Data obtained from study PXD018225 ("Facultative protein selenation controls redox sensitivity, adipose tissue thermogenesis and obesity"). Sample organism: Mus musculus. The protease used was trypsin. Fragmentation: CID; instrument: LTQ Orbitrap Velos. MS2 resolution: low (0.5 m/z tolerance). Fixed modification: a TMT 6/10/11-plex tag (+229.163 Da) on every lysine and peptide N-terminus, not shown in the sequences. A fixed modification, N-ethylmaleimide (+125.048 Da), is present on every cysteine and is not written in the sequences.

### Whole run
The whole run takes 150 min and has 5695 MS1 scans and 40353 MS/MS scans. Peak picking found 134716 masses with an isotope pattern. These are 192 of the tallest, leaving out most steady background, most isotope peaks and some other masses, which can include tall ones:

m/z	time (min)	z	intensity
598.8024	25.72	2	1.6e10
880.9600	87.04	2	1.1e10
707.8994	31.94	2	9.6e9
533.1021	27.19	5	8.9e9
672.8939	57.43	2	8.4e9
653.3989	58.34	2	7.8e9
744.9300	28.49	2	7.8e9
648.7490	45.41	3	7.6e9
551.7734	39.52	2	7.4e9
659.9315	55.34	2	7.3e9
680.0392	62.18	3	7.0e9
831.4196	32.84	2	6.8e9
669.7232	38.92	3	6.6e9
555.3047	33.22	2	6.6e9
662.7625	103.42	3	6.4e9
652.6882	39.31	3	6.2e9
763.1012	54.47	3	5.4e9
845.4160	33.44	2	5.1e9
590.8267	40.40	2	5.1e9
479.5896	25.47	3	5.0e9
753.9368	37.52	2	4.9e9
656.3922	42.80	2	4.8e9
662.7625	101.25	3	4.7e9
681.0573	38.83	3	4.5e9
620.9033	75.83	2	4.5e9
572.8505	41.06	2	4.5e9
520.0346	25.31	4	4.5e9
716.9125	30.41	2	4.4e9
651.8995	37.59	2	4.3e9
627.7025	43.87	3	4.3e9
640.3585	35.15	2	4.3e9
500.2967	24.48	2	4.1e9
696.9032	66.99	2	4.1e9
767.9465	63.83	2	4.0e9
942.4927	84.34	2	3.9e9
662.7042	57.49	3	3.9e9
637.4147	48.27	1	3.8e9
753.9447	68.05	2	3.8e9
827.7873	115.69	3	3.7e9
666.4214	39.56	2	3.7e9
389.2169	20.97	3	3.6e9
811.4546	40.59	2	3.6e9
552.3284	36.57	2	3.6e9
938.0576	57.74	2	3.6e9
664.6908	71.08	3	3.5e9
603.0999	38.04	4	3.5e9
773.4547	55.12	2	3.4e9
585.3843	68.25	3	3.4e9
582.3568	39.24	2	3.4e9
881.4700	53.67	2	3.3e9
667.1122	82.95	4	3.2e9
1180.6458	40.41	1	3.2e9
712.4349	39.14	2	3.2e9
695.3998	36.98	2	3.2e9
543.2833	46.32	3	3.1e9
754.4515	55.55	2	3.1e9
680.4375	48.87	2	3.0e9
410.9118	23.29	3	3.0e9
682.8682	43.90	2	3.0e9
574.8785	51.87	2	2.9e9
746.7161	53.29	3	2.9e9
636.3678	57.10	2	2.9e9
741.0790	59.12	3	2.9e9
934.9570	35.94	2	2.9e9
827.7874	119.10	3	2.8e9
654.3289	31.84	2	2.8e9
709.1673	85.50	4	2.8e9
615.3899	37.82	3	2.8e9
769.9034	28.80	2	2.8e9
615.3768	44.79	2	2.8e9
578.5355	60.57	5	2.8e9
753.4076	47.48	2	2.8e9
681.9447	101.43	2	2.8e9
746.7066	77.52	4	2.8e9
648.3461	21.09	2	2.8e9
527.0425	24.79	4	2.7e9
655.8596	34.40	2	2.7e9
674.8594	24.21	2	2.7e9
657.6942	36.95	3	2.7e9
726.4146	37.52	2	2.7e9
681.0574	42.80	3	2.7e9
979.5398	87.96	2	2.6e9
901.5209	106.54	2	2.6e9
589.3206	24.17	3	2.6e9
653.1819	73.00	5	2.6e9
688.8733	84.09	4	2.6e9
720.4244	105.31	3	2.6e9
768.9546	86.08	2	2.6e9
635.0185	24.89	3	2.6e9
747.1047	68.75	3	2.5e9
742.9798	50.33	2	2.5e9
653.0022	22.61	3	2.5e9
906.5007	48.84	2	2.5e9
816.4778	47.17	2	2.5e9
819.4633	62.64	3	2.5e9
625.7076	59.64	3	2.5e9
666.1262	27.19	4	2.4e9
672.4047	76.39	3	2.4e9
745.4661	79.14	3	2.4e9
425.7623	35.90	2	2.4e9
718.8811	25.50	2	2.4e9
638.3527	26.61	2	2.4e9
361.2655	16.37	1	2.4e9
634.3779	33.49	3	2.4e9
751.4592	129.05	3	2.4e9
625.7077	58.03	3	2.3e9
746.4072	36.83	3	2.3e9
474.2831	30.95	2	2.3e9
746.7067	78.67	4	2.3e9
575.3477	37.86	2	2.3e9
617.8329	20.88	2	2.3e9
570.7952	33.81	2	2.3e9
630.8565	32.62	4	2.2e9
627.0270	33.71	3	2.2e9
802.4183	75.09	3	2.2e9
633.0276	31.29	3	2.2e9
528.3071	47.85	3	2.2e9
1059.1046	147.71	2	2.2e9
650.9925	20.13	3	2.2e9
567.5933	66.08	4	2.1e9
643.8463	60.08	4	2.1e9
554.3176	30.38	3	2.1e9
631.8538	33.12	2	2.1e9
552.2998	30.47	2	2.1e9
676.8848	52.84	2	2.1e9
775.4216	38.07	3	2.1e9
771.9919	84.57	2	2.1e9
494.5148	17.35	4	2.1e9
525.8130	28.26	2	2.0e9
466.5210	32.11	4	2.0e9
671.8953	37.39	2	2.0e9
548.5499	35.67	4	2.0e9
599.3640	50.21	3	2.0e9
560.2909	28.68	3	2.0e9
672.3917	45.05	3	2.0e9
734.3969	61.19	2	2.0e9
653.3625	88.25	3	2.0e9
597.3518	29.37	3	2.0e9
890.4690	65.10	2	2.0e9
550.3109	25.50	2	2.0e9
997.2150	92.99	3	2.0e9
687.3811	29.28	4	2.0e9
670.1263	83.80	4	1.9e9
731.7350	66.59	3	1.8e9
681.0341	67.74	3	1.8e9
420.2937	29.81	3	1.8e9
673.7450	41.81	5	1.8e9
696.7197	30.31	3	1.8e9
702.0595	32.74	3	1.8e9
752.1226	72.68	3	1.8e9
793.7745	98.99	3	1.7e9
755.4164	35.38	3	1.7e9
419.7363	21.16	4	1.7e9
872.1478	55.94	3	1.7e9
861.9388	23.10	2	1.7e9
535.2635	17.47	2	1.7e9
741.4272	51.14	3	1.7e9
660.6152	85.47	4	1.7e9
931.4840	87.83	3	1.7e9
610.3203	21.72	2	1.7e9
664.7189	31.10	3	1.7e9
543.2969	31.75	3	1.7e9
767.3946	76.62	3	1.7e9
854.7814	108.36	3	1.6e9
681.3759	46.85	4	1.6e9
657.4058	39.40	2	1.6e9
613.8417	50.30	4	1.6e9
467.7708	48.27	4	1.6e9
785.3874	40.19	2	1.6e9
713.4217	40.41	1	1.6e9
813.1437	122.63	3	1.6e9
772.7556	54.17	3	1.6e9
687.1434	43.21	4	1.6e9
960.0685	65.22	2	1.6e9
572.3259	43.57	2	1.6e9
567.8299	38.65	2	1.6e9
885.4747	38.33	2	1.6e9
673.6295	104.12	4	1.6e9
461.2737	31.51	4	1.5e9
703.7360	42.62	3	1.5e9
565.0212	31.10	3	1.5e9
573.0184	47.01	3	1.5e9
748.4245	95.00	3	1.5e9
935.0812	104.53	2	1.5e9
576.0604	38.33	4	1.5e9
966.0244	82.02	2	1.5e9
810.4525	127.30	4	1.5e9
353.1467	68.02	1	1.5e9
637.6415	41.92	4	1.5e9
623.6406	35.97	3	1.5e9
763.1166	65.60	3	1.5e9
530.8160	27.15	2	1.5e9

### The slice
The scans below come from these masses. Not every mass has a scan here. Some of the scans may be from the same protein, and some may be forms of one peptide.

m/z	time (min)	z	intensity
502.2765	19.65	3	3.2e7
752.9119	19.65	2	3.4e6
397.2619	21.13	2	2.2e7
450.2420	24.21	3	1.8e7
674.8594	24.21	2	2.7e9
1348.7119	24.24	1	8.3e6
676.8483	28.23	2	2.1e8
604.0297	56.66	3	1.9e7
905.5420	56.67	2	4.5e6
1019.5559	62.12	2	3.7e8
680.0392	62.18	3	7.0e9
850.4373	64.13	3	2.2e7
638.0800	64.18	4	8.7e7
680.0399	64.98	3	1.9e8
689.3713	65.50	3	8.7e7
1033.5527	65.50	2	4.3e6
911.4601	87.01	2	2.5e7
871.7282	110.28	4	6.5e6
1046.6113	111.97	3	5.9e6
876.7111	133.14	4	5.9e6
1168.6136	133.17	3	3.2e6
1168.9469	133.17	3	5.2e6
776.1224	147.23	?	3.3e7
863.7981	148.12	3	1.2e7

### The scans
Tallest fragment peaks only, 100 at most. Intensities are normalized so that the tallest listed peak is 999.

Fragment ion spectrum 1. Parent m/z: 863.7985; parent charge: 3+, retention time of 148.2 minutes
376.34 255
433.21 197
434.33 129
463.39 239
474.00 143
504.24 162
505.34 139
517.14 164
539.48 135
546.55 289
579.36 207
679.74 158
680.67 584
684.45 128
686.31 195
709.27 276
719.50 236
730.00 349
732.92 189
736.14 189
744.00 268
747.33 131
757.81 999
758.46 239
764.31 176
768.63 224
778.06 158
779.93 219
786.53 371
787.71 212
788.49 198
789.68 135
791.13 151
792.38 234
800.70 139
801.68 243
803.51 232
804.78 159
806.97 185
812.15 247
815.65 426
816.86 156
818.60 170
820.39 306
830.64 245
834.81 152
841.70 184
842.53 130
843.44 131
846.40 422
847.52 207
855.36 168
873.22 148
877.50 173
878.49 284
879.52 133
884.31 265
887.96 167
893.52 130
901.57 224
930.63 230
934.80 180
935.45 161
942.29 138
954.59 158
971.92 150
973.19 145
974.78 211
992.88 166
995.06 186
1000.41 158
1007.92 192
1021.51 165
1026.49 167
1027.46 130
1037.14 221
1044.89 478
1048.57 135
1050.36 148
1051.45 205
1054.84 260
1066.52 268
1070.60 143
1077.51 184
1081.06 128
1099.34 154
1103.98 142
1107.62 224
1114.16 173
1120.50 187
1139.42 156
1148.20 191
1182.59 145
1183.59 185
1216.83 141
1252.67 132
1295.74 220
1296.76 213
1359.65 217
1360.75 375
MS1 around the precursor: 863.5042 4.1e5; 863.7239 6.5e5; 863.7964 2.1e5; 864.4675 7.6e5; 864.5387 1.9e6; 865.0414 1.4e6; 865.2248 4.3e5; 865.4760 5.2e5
Peak annotations: no assignments
Best hit: none found

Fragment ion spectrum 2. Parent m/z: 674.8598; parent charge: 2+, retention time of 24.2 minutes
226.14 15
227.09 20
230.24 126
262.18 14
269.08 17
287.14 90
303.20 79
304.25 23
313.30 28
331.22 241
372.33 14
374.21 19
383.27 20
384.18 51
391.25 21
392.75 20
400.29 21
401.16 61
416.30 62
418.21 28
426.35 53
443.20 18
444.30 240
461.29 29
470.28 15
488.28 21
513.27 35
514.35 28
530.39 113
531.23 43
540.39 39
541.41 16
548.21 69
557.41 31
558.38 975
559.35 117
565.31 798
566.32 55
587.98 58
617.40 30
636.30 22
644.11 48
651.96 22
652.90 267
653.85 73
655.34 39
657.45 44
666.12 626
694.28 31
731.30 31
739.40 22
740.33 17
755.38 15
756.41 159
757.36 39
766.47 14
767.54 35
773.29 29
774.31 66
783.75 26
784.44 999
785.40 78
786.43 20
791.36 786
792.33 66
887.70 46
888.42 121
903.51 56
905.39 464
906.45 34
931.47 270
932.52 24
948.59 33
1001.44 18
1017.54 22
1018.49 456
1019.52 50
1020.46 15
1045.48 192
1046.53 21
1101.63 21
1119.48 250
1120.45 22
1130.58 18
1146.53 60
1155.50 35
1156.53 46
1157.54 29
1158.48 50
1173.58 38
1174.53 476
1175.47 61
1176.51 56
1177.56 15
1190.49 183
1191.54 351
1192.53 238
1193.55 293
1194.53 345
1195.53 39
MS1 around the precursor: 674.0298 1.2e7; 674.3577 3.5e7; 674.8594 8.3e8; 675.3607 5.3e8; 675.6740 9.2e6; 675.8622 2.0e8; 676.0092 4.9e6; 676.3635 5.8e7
Peak annotations:
* 418.21 = y3
* 565.31 = y4
* 694.28 = y5
* 791.36 = y6
* 905.39 = y7
* 1018.49 = y8
* 331.22 = b1
* 444.30 = b2
* 558.38 = b3
* 655.34 = b4
* 784.44 = b5
* 931.47 = b6
* 1045.48 = b7
* 1174.53 = b8
* 287.14 = y2-NH3
* 401.16 = y3-NH3
* 548.21 = y4-NH3
* 773.29 = y6-H2O
* 774.31 = y6-NH3
* 888.42 = y7-NH3
* 426.35 = b2-H2O
* 540.39 = b3-H2O
* 766.47 = b5-H2O
* 1156.53 = b8-H2O
* 303.20 = a1
* 416.30 = a2
* 530.39 = a3
* 756.41 = a5
* 903.51 = a6
* 1017.54 = a7
* 666.12 = p-H2O²⁺
* 559.35 = b3+i
* 566.32 = y4+i
* 785.40 = b5+i
* 792.33 = y6+i
* 906.45 = y7+i
* 932.52 = b6+i
* 1019.52 = y8+i
* 1046.53 = b7+i
* 1175.47 = b8+i
Best hit: TLNPEFNER [0.99]
Source protein: Extended synaptotagmin-1 (Esyt1, Q3U7R1)

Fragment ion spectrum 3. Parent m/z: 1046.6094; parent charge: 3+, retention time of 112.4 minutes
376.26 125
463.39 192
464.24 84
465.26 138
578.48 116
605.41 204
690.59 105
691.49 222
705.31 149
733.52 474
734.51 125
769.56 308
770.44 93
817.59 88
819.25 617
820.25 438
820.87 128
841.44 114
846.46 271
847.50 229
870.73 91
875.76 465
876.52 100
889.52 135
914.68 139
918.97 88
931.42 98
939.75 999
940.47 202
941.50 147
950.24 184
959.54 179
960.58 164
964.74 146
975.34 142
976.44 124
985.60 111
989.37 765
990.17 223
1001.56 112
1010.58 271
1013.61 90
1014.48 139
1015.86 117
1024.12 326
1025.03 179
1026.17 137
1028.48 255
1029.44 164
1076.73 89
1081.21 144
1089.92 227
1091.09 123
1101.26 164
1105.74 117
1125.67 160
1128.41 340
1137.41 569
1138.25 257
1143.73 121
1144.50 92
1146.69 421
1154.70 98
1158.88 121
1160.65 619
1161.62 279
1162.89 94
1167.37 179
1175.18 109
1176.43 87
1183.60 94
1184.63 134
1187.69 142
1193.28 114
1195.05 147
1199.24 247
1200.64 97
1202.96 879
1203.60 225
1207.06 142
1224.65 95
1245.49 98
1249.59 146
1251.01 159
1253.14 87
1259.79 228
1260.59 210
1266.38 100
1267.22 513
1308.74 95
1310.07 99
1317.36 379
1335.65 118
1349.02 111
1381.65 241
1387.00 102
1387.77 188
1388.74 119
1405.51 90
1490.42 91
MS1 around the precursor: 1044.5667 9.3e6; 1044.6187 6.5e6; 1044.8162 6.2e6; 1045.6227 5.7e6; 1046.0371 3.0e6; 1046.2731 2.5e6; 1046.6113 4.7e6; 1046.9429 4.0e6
Peak annotations:
* 376.26 = y1
* 605.41 = y3
* 733.52 = y4
* 846.46 = y5
* 959.54 = y6
* 1160.65 = y8
* 1259.79 = y9
* 1387.77 = y10
* 819.25 = b13²⁺
* 875.76 = b14²⁺
* 989.37 = b16²⁺
* 1146.69 = b19²⁺
* 1202.96 = b20²⁺
* 1267.22 = b21²⁺
* 734.51 = y4+i
* 1161.62 = y8+i
* 1388.74 = y10+i
Best hit: LTPR(+0.98)PTAAELEEVLQVNSLIQTQK [0.40] / LTPRPTAAELEEVLQVNSLIQTQK via the M+1 peak [0.20] / LTPRPTAAELEEVLQ(+0.98)VNSLIQTQK [0.15]
Source protein: Extended synaptotagmin-1 (Esyt1, Q3U7R1), if the peptide is right

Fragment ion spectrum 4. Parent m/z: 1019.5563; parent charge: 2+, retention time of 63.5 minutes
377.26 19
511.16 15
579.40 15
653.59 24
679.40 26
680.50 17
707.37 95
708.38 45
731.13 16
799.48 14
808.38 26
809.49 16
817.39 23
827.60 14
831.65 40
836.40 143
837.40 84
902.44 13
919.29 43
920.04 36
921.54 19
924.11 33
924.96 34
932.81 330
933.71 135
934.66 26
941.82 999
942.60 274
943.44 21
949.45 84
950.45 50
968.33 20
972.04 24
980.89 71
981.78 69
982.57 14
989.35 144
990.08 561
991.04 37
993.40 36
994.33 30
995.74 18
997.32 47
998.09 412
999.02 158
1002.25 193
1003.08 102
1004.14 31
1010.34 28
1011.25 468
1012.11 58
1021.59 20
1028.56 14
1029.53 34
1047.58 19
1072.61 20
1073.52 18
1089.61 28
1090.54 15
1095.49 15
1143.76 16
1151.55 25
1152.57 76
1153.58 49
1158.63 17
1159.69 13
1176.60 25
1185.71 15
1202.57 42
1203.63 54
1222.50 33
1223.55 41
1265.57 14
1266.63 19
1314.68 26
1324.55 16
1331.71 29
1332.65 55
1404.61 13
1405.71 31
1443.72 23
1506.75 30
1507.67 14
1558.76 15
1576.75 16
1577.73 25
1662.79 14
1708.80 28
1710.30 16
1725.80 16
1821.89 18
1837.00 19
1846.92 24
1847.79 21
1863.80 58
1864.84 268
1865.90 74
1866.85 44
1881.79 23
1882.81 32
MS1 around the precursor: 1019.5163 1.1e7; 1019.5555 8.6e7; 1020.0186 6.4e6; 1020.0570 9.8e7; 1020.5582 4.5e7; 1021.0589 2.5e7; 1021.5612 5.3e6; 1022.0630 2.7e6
Peak annotations:
* 1089.61 = y10
* 1202.57 = y11
* 1331.71 = y12
* 831.65 = y15²⁺
* 707.37 = b4
* 836.40 = b5
* 949.45 = b6
* 1151.55 = b8
* 1222.50 = b9
* 1863.80 = b15
* 932.81 = b15²⁺
* 1072.61 = y10-NH3
* 1314.68 = y12-NH3
* 1443.72 = y13-NH3
* 1002.25 = b7-H2O
* 1405.71 = b11-NH3
* 1506.75 = b12-NH3
* 1577.73 = b13-NH3
* 1846.92 = b15-NH3
* 679.40 = a4
* 808.38 = a5
* 708.38 = b4+i
* 837.40 = b5+i
* 950.45 = b6+i
* 1003.08 = b7-H2O+i
* 1090.54 = y10+i
* 1507.67 = b12-NH3+i
* 1847.79 = b15-NH3+i
Best hit: FSNEEIAMATVTALRR [0.99]
Source protein: Fructose-bisphosphate aldolase A (Aldoa, P05064)

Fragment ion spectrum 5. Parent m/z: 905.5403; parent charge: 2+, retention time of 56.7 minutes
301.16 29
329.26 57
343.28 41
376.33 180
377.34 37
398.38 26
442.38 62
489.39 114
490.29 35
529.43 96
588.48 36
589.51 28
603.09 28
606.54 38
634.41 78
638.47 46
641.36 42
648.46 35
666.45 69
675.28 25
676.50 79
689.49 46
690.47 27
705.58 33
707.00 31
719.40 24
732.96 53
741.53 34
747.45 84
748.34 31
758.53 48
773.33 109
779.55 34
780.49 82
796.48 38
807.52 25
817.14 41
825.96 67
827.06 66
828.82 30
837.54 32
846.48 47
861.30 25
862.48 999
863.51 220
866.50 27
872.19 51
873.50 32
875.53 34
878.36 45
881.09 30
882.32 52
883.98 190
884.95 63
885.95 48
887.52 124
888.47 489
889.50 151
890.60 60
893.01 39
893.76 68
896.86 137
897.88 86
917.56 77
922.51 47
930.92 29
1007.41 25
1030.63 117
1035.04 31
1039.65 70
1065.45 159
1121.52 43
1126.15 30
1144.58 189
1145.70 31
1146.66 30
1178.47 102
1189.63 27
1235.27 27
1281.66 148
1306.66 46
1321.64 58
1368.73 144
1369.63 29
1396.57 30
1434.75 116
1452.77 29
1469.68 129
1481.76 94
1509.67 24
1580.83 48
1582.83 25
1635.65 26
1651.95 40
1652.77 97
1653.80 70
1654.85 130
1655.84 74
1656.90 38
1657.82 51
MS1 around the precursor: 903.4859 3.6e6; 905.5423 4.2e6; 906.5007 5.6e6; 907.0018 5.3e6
Peak annotations:
* 376.33 = y1
* 489.39 = y2
* 588.48 = y3
* 689.49 = y4
* 917.56 = y5
* 1030.63 = y6
* 1144.58 = y7
* 1281.66 = y8
* 1368.73 = y9
* 1481.76 = y10
* 329.26 = b1
* 442.38 = b2
* 529.43 = b3
* 666.45 = b4
* 780.49 = b5
* 1121.52 = b7
* 1321.64 = b9
* 1434.75 = b10
* 648.46 = b4-H2O
* 875.53 = b6-H2O
* 301.16 = a1
* 638.47 = a4
* 896.86 = p-H2O²⁺
* 377.34 = y1+i
* 490.29 = y2+i
* 690.47 = y4+i
* 1145.70 = y7+i
* 1369.63 = y9+i
Best hit: VLSHNLCTVLK [0.99]
Source protein: Switch-associated protein 70 (Swap70, Q6A028)

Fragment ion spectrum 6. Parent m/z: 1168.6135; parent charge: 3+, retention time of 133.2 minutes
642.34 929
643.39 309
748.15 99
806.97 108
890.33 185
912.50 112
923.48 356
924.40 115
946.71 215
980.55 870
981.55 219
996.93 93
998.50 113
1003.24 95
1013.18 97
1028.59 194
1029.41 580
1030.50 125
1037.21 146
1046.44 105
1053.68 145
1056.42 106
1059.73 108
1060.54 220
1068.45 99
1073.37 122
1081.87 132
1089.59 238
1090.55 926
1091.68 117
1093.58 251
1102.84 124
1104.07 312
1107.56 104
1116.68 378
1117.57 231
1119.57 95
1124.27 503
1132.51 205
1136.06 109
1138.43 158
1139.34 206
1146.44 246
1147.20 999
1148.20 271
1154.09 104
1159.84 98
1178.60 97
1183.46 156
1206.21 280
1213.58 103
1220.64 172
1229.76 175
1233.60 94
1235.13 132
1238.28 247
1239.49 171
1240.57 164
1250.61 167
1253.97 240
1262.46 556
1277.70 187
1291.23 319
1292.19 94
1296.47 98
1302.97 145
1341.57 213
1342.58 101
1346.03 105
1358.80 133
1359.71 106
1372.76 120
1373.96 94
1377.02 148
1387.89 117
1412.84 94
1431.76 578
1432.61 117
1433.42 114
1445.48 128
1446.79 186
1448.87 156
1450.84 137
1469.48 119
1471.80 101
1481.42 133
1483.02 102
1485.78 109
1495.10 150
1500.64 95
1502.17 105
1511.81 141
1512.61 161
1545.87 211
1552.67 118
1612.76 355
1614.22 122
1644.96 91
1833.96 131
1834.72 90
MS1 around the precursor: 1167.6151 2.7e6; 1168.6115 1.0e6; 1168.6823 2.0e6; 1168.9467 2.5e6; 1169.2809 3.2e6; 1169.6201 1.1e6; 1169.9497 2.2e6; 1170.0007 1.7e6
Peak annotations:
* 642.34 = y5
* 923.48 = y8
* 980.55 = y9
* 1093.58 = y10
* 946.71 = y18²⁺
* 996.93 = y19²⁺
* 1053.68 = y20²⁺
* 1238.28 = y24²⁺
* 1029.41 = b6
* 1213.58 = b8
* 1341.57 = b9
* 1511.81 = b11
* 1612.76 = b12
* 1068.45 = b17²⁺
* 1104.07 = b18²⁺
* 1132.51 = b19²⁺
* 1206.21 = b20²⁺
* 1262.46 = b21²⁺
* 1291.23 = b22²⁺
* 1431.76 = b25²⁺
* 643.39 = y5+i
* 924.40 = y8+i
* 981.55 = y9+i
* 1030.50 = b6+i
* 1342.58 = b9+i
Best hit: FPNYMFPSQGITPQGQIAGFIGPAIPQNQR [0.90]
Source protein: Inactive tyrosine-protein kinase transmembrane receptor ROR1 (Ror1, Q9Z139)

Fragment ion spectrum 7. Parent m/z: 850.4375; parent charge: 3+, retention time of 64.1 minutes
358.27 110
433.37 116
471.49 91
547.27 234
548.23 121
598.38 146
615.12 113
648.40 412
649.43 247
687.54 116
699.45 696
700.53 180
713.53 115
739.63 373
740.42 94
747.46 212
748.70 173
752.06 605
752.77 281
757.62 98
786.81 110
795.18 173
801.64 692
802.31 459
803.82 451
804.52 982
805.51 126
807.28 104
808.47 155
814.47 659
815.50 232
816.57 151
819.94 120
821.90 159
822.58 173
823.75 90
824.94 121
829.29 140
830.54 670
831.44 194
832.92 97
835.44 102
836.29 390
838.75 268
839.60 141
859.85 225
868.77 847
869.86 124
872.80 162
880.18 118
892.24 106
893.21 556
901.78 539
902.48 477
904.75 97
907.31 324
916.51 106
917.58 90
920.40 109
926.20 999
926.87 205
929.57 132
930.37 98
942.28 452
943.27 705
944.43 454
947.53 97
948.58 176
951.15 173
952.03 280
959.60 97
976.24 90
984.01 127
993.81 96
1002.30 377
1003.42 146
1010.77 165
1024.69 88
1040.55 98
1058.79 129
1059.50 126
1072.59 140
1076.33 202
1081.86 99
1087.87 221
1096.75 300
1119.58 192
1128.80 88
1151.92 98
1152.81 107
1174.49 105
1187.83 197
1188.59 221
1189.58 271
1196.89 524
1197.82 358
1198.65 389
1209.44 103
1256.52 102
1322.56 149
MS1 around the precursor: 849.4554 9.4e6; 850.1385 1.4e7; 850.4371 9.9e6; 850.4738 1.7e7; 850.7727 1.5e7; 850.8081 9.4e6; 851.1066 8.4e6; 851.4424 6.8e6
Peak annotations:
* 907.31 = y7
* 739.63 = y12²⁺
* 803.82 = y13²⁺
* 868.77 = y14²⁺
* 926.20 = y15²⁺
* 1096.75 = y18²⁺
* 358.27 = b1
* 699.45 = b4
* 814.47 = b5
* 943.27 = b6
* 1072.59 = b7
* 757.62 = b11²⁺
* 821.90 = b12²⁺
* 1010.77 = b15²⁺
* 1076.33 = b16²⁺
* 1119.58 = b17²⁺
* 700.53 = b4+i
* 815.50 = b5+i
* 944.43 = b6+i
Best hit: QLLDDEERITAETLYMSHR [0.99]
Source protein: Extended synaptotagmin-1 (Esyt1, Q3U7R1)

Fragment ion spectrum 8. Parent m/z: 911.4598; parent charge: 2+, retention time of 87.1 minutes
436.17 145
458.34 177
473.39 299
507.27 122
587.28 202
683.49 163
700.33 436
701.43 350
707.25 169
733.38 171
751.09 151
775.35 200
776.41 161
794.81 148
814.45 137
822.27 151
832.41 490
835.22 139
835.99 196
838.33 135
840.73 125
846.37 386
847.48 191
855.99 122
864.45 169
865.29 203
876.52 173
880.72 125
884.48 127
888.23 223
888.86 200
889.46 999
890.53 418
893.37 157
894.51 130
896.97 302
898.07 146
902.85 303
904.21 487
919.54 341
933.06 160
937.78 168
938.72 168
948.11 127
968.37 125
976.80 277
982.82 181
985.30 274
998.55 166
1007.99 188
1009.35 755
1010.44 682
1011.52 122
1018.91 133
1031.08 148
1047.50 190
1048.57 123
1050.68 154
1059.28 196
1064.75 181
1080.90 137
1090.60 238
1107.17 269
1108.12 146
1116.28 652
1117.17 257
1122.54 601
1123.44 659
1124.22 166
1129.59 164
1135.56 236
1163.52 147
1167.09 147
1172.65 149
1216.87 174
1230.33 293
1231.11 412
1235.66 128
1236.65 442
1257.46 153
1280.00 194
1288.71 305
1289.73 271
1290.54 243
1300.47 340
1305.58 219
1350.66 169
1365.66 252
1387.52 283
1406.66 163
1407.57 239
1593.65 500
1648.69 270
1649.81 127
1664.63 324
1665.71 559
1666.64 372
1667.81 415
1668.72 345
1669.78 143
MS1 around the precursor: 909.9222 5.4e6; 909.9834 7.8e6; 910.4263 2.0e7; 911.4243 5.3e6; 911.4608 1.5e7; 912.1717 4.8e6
Peak annotations:
* 700.33 = y5
* 1047.50 = y8
* 1235.66 = y10
* 458.34 = b1
* 587.28 = b2
* 775.35 = b4
* 846.37 = b5
* 1009.35 = b6
* 1122.54 = b7
* 902.85 = p-H2O²⁺
* 847.48 = b5+i
* 1048.57 = y8+i
Best hit: CETSAYLPWLER [0.90]
Source protein: D-aspartate oxidase (Ddo, Q922Z0)

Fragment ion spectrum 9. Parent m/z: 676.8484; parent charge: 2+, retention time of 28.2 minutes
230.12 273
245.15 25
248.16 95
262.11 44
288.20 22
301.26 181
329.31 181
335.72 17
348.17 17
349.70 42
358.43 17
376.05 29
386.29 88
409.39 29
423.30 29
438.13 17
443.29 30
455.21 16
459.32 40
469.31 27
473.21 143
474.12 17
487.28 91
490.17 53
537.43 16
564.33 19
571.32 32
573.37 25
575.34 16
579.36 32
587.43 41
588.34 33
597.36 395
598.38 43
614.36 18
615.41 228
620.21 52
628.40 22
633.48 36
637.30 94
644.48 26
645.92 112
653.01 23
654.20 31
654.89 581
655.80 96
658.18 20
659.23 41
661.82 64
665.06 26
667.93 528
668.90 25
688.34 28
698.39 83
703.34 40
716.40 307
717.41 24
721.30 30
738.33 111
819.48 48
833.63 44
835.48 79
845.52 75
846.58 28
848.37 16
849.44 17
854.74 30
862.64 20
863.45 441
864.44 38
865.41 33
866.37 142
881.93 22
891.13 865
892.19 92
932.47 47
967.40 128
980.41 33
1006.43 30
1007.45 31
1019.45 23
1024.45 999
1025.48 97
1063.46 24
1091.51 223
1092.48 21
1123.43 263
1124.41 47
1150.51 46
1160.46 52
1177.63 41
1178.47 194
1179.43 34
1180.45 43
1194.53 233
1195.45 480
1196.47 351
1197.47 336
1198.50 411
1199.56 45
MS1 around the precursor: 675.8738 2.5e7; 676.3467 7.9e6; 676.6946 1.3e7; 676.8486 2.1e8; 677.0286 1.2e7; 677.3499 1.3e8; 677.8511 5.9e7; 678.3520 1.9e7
Peak annotations:
* 262.11 = y2
* 490.17 = y3
* 637.30 = y4
* 738.33 = y5
* 866.37 = y6
* 967.40 = y7
* 1024.45 = y8
* 329.31 = b1
* 386.29 = b2
* 487.28 = b3
* 615.41 = b4
* 716.40 = b5
* 863.45 = b6
* 1091.51 = b7
* 1178.47 = b8
* 245.15 = y2-NH3
* 473.21 = y3-NH3
* 620.21 = y4-NH3
* 721.30 = y5-NH3
* 848.37 = y6-H2O
* 1006.43 = y8-H2O
* 1007.45 = y8-NH3
* 469.31 = b3-H2O
* 597.36 = b4-H2O
* 698.39 = b5-H2O
* 845.52 = b6-H2O
* 1160.46 = b8-H2O
* 301.26 = a1
* 459.32 = a3
* 835.48 = a6
* 667.93 = p-H2O²⁺
* 474.12 = y3-NH3+i
* 717.41 = b5+i
* 864.44 = b6+i
* 1025.48 = y8+i
* 1092.48 = b7+i
* 1179.43 = b8+i
Best hit: VGTQTFCSR [0.99]
Source protein: Extended synaptotagmin-1 (Esyt1, Q3U7R1)

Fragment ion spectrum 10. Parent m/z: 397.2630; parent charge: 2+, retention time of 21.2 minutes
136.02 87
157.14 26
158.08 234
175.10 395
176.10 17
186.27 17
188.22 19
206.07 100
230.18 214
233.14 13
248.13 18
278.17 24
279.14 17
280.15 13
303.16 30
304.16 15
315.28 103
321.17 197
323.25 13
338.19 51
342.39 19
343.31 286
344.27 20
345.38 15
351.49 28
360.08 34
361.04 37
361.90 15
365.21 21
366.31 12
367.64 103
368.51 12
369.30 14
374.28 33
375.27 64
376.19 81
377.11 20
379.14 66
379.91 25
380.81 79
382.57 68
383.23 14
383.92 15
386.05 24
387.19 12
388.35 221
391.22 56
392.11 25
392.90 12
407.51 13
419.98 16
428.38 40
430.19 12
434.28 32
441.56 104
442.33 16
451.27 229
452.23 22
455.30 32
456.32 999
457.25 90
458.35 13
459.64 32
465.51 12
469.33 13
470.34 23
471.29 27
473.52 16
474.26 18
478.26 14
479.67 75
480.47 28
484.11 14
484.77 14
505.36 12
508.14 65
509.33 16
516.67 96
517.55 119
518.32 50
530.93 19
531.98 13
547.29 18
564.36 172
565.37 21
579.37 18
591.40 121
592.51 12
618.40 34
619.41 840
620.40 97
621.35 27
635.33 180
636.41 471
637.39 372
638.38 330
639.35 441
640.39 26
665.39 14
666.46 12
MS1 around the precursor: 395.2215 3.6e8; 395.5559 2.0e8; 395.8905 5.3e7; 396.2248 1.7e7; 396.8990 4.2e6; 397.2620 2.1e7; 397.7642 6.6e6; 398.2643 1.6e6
Peak annotations: no assignments
Best hit: not identified

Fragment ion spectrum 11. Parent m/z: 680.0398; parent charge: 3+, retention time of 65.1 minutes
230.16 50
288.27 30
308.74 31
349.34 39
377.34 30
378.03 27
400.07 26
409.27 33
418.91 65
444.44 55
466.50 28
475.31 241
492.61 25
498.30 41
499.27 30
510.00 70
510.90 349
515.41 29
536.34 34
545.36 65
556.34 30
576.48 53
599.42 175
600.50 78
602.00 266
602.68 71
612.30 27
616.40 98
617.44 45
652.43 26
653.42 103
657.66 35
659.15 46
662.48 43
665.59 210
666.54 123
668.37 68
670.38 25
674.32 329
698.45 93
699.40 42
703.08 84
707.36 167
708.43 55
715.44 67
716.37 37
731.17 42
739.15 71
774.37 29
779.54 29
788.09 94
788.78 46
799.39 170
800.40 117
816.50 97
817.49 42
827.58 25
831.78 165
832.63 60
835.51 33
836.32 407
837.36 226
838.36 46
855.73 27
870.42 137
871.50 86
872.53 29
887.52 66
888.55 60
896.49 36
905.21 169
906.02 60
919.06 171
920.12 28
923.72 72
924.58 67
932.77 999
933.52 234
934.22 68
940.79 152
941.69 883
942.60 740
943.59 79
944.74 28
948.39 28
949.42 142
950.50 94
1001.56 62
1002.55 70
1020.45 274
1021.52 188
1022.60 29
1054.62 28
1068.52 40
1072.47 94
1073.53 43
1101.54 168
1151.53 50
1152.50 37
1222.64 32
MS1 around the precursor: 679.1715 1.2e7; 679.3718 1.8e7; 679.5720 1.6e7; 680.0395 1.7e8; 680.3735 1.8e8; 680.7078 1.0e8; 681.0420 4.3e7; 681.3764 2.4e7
Same neutral mass as scan 4, in a different charge state, but 2 min later. Shared peaks include scan 4's b4, b5, b6, b8, b9, b15²⁺ and y15²⁺.
Peak annotations:
* 515.41 = y4
* 616.40 = y5
* 715.44 = y6
* 816.50 = y7
* 887.52 = y8
* 545.36 = y10²⁺
* 602.00 = y11²⁺
* 788.09 = y14²⁺
* 831.78 = y15²⁺
* 707.36 = b4
* 836.32 = b5
* 949.42 = b6
* 475.31 = b6²⁺
* 1020.45 = b7
* 510.90 = b7²⁺
* 1151.53 = b8
* 1222.64 = b9
* 932.77 = b15²⁺
* 599.42 = y5-NH3
* 698.45 = y6-NH3
* 799.39 = y7-NH3
* 870.42 = y8-NH3
* 653.42 = b10-H2O²⁺
* 703.08 = b11-H2O²⁺
* 674.32 = p-H2O³⁺
* 600.50 = y5-NH3+i
* 617.44 = y5+i
* 699.40 = y6-NH3+i
* 708.43 = b4+i
* 716.37 = y6+i
* 817.49 = y7+i
* 837.36 = b5+i
* 871.50 = y8-NH3+i
* 950.50 = b6+i
* 1021.52 = b7+i
* 1152.50 = b8+i
Best hit: FSNEEIAMATVTALRR [0.99]
Source protein: Fructose-bisphosphate aldolase A (Aldoa, P05064)

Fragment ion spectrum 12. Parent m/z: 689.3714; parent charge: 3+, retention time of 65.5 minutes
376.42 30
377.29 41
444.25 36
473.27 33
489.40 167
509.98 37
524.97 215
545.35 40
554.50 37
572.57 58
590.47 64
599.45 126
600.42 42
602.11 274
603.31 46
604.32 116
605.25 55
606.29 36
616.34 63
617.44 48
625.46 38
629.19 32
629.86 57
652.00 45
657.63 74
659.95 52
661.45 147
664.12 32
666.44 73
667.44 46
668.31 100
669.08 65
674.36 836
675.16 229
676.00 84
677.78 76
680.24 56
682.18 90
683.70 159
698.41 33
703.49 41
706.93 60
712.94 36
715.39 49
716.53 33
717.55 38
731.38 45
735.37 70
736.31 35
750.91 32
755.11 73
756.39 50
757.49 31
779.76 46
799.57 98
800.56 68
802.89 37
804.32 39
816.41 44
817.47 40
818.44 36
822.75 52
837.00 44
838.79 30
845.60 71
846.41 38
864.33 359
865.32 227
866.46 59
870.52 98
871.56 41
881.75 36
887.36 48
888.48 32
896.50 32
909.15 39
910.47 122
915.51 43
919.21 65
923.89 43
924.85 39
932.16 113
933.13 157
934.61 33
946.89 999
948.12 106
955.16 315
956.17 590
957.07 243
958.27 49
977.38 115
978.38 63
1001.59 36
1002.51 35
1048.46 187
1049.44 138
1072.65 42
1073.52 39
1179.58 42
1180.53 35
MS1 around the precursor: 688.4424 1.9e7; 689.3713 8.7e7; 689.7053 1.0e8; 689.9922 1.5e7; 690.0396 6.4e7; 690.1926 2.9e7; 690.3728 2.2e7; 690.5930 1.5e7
Against scan 4, this peptide measures about 27.99 Da heavier. Shifted by that mass, divided by the ion's charge: that scan's b4 to 735.37, b5 to 864.33, b6 to 977.38, b8 to 1179.58, b15²⁺ to 946.89.
Peak annotations:
* 616.34 = y5
* 715.39 = y6
* 816.41 = y7
* 602.11 = y11²⁺
* 377.29 = b1
* 735.37 = b4
* 864.33 = b5
* 977.38 = b6
* 489.40 = b6²⁺
* 1048.46 = b7
* 1179.58 = b8
* 946.89 = b15²⁺
* 599.45 = y5-NH3
* 799.57 = y7-NH3
* 870.52 = y8-NH3
* 683.70 = p-H2O³⁺
* 600.42 = y5-NH3+i
* 736.31 = b4+i
* 865.32 = b5+i
* 871.56 = y8-NH3+i
* 978.38 = b6+i
* 1049.44 = b7+i
* 1180.53 = b8+i
Best hit: FS(+27.99)NEEIAMATVTALRR [0.85]
Source protein: Fructose-bisphosphate aldolase A (Aldoa, P05064)

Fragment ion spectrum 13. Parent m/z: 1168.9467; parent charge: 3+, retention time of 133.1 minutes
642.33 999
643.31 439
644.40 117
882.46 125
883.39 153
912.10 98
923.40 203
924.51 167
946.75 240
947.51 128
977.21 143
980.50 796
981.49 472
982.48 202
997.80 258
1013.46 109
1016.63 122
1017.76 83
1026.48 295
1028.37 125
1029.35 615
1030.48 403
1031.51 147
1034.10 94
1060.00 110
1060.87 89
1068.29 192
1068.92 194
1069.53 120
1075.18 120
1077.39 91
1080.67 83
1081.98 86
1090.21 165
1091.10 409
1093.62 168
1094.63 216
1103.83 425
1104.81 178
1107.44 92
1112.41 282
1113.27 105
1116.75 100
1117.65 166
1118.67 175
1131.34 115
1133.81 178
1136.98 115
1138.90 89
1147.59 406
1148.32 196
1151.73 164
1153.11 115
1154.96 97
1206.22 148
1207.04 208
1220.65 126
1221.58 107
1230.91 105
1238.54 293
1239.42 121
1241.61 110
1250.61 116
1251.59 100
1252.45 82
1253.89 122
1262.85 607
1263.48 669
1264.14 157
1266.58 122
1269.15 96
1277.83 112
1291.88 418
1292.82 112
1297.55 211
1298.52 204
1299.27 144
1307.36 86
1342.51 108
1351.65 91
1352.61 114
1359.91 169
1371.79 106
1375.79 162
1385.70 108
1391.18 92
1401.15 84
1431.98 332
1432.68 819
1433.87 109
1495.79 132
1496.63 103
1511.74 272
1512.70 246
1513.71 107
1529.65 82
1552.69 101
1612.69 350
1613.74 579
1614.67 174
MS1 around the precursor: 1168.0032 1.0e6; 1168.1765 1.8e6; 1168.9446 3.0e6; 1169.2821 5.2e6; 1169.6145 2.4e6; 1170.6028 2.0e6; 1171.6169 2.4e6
Peak annotations:
* 642.33 = y5
* 923.40 = y8
* 980.50 = y9
* 1093.62 = y10
* 1297.55 = y12
* 946.75 = y18²⁺
* 1081.98 = y21²⁺
* 882.46 = b5
* 1029.35 = b6
* 1511.74 = b11
* 1612.69 = b12
* 1103.83 = b18²⁺
* 1206.22 = b20²⁺
* 1262.85 = b21²⁺
* 1431.98 = b25²⁺
* 643.31 = y5+i
* 981.49 = y9+i
* 1030.48 = b6+i
* 1298.52 = y12+i
* 1512.70 = b11+i
Best hit: FPNYMFPSQGITPQGQIAGFIGPAIPQNQR via the M+1 peak [0.45] / FPN(+0.98)YMFPSQGITPQGQIAGFIGPAIPQNQR [0.15] / FPNYMFPSQGITPQGQIAGFIGPAIPQN(+0.98)QR [0.10] / FPNYMFPSQGITPQGQIAGFIGPAIPQ(+0.98)NQR [0.05]
Deamidation and a 13C precursor both add about 1 Da.
Source protein: Inactive tyrosine-protein kinase transmembrane receptor ROR1 (Ror1, Q9Z139), if the peptide is right

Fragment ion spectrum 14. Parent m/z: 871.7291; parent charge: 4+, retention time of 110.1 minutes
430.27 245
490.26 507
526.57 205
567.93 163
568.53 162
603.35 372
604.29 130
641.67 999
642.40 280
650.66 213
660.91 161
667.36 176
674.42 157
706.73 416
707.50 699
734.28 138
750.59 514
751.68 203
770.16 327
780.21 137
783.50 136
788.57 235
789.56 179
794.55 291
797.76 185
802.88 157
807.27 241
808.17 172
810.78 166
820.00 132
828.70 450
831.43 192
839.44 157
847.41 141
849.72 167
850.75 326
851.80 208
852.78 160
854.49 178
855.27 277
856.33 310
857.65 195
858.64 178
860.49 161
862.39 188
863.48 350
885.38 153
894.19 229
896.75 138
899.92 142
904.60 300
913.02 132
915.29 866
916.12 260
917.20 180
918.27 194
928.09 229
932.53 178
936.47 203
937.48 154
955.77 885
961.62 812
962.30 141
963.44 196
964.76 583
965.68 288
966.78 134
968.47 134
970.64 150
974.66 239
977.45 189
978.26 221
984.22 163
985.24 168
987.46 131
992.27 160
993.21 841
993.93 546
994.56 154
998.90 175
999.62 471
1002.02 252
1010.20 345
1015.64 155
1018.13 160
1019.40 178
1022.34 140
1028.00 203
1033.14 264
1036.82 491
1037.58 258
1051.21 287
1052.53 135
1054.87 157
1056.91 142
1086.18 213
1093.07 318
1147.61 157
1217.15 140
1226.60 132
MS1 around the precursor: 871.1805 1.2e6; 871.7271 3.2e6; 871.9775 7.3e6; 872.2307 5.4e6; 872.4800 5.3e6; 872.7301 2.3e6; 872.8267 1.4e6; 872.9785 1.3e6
Peak annotations: no assignments
Best hit: no reliable match

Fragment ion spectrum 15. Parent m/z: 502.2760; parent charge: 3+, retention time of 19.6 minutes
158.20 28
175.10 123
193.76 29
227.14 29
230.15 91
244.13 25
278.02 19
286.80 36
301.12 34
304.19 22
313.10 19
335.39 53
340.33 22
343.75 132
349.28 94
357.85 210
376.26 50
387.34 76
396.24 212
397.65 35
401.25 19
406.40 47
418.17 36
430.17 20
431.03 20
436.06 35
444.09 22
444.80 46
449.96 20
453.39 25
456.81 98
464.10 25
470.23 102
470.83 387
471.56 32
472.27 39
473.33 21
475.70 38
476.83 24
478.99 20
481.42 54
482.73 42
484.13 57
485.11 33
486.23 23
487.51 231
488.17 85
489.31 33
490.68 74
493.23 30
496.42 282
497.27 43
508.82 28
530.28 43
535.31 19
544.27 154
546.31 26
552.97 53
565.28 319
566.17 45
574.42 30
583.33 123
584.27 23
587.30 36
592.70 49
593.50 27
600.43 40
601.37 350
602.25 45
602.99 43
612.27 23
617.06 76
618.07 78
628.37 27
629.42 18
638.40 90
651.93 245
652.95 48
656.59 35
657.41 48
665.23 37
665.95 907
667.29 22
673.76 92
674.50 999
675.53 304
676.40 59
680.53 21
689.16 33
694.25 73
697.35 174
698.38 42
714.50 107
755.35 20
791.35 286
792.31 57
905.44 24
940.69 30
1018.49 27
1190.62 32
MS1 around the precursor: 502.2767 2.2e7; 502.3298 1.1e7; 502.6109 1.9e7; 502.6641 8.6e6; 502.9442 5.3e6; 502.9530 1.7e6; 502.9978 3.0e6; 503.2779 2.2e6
Relative to scan 2, the neutral mass is about 156.10 Da heavier. The peaks in common include that scan's y3, y4, y5, y6, y7 and y8. Moved by the same mass: scan 2's b2 to 600.43 (b3 here), b3 to 714.50 (b4 here), b5 to 940.69 (b6 here).
Peak annotations:
* 175.10 = y1
* 304.19 = y2
* 418.17 = y3
* 565.28 = y4
* 694.25 = y5
* 791.35 = y6
* 396.24 = y6²⁺
* 905.44 = y7
* 453.39 = y7²⁺
* 1018.49 = y8
* 600.43 = b3
* 714.50 = b4
* 357.85 = b4²⁺
* 406.40 = b5²⁺
* 940.69 = b6
* 470.83 = b6²⁺
* 544.27 = b7²⁺
* 601.37 = b8²⁺
* 665.95 = b9²⁺
* 583.33 = b3-NH3
* 697.35 = b4-NH3
* 496.42 = p-H2O³⁺
* 566.17 = y4+i
* 584.27 = b3-NH3+i
* 698.38 = b4-NH3+i
* 792.31 = y6+i
Best hit: RTLNPEFNER [0.99]
Source protein: Extended synaptotagmin-1 (Esyt1, Q3U7R1)

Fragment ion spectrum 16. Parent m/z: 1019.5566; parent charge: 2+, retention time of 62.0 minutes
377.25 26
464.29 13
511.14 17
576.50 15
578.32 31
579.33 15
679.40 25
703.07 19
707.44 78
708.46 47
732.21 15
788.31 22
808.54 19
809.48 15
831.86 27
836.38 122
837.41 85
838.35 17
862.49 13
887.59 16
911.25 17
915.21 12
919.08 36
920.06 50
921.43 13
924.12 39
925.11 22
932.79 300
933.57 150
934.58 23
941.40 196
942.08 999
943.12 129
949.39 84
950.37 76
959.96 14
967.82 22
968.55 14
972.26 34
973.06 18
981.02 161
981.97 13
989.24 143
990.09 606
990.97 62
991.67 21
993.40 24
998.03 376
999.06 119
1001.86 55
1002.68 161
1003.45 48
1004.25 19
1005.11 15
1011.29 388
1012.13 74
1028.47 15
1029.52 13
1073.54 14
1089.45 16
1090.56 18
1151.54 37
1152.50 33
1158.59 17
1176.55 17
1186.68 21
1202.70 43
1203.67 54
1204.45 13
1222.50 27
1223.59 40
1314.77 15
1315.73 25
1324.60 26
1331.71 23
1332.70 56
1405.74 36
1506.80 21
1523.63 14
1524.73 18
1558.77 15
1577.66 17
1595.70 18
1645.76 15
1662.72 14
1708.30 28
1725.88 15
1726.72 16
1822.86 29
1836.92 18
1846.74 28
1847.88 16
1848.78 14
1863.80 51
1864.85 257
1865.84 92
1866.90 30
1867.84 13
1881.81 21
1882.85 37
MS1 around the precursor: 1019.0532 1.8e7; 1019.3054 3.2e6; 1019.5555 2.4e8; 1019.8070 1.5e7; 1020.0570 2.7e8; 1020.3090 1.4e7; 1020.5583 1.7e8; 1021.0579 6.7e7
The same precursor as scan 4, but 2 min earlier. Recurring here: scan 4's b5, b6, b8, b9, b15, b15²⁺, y11 and y12.
Peak annotations:
* 1202.70 = y11
* 1331.71 = y12
* 377.25 = b1
* 578.32 = b3
* 707.44 = b4
* 836.38 = b5
* 949.39 = b6
* 1151.54 = b8
* 1222.50 = b9
* 1863.80 = b15
* 932.79 = b15²⁺
* 1002.68 = b7-H2O
* 1405.74 = b11-NH3
* 1506.80 = b12-NH3
* 679.40 = a4
* 579.33 = b3+i
* 1152.50 = b8+i
Best hit: FSNEEIAMATVTALRR [0.99]
Source protein: Fructose-bisphosphate aldolase A (Aldoa, P05064)

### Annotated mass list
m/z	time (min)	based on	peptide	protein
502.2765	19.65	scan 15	RTLNPEFNER	Esyt1
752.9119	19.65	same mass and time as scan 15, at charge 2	RTLNPEFNER	Esyt1
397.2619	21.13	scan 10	unassigned	-
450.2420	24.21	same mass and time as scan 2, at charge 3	TLNPEFNER	Esyt1
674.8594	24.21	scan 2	TLNPEFNER	Esyt1
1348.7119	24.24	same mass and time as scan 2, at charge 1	TLNPEFNER	Esyt1
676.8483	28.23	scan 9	VGTQTFCSR	Esyt1
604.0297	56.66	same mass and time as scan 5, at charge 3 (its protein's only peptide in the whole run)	VLSHNLCTVLK	Swap70 (rests on one peptide)
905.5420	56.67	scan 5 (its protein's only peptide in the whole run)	VLSHNLCTVLK	Swap70 (rests on one peptide)
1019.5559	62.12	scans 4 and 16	FSNEEIAMATVTALRR	Aldoa
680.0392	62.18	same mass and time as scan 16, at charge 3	FSNEEIAMATVTALRR	Aldoa
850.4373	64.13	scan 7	QLLDDEERITAETLYMSHR	Esyt1
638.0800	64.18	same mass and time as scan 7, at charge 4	QLLDDEERITAETLYMSHR	Esyt1
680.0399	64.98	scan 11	FSNEEIAMATVTALRR	Aldoa
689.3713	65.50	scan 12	FS(+27.99)NEEIAMATVTALRR	Aldoa
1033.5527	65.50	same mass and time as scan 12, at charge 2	FS(+27.99)NEEIAMATVTALRR	Aldoa
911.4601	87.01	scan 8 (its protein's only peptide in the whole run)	CETSAYLPWLER	Ddo (rests on one peptide)
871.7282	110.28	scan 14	unassigned	-
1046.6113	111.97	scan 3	LTPR(+0.98)PTAAELEEVLQVNSLIQTQK (only a guess)	Esyt1, if the peptide is right
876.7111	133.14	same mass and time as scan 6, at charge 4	FPNYMFPSQGITPQGQIAGFIGPAIPQNQR	Ror1
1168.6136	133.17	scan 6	FPNYMFPSQGITPQGQIAGFIGPAIPQNQR	Ror1
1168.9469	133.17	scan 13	FPNYMFPSQGITPQGQIAGFIGPAIPQNQR via the M+1 peak (only a guess)	Ror1, if the peptide is right
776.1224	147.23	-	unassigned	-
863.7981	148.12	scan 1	unassigned	-

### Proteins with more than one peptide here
- Scans 2, 7, 9 and 15: 4 peptides of Extended synaptotagmin-1 (Esyt1, Q3U7R1). These scans cover residues 97-115, 354-362 and 1019-1028 of its 1092 residues. Scan 3 may belong here too.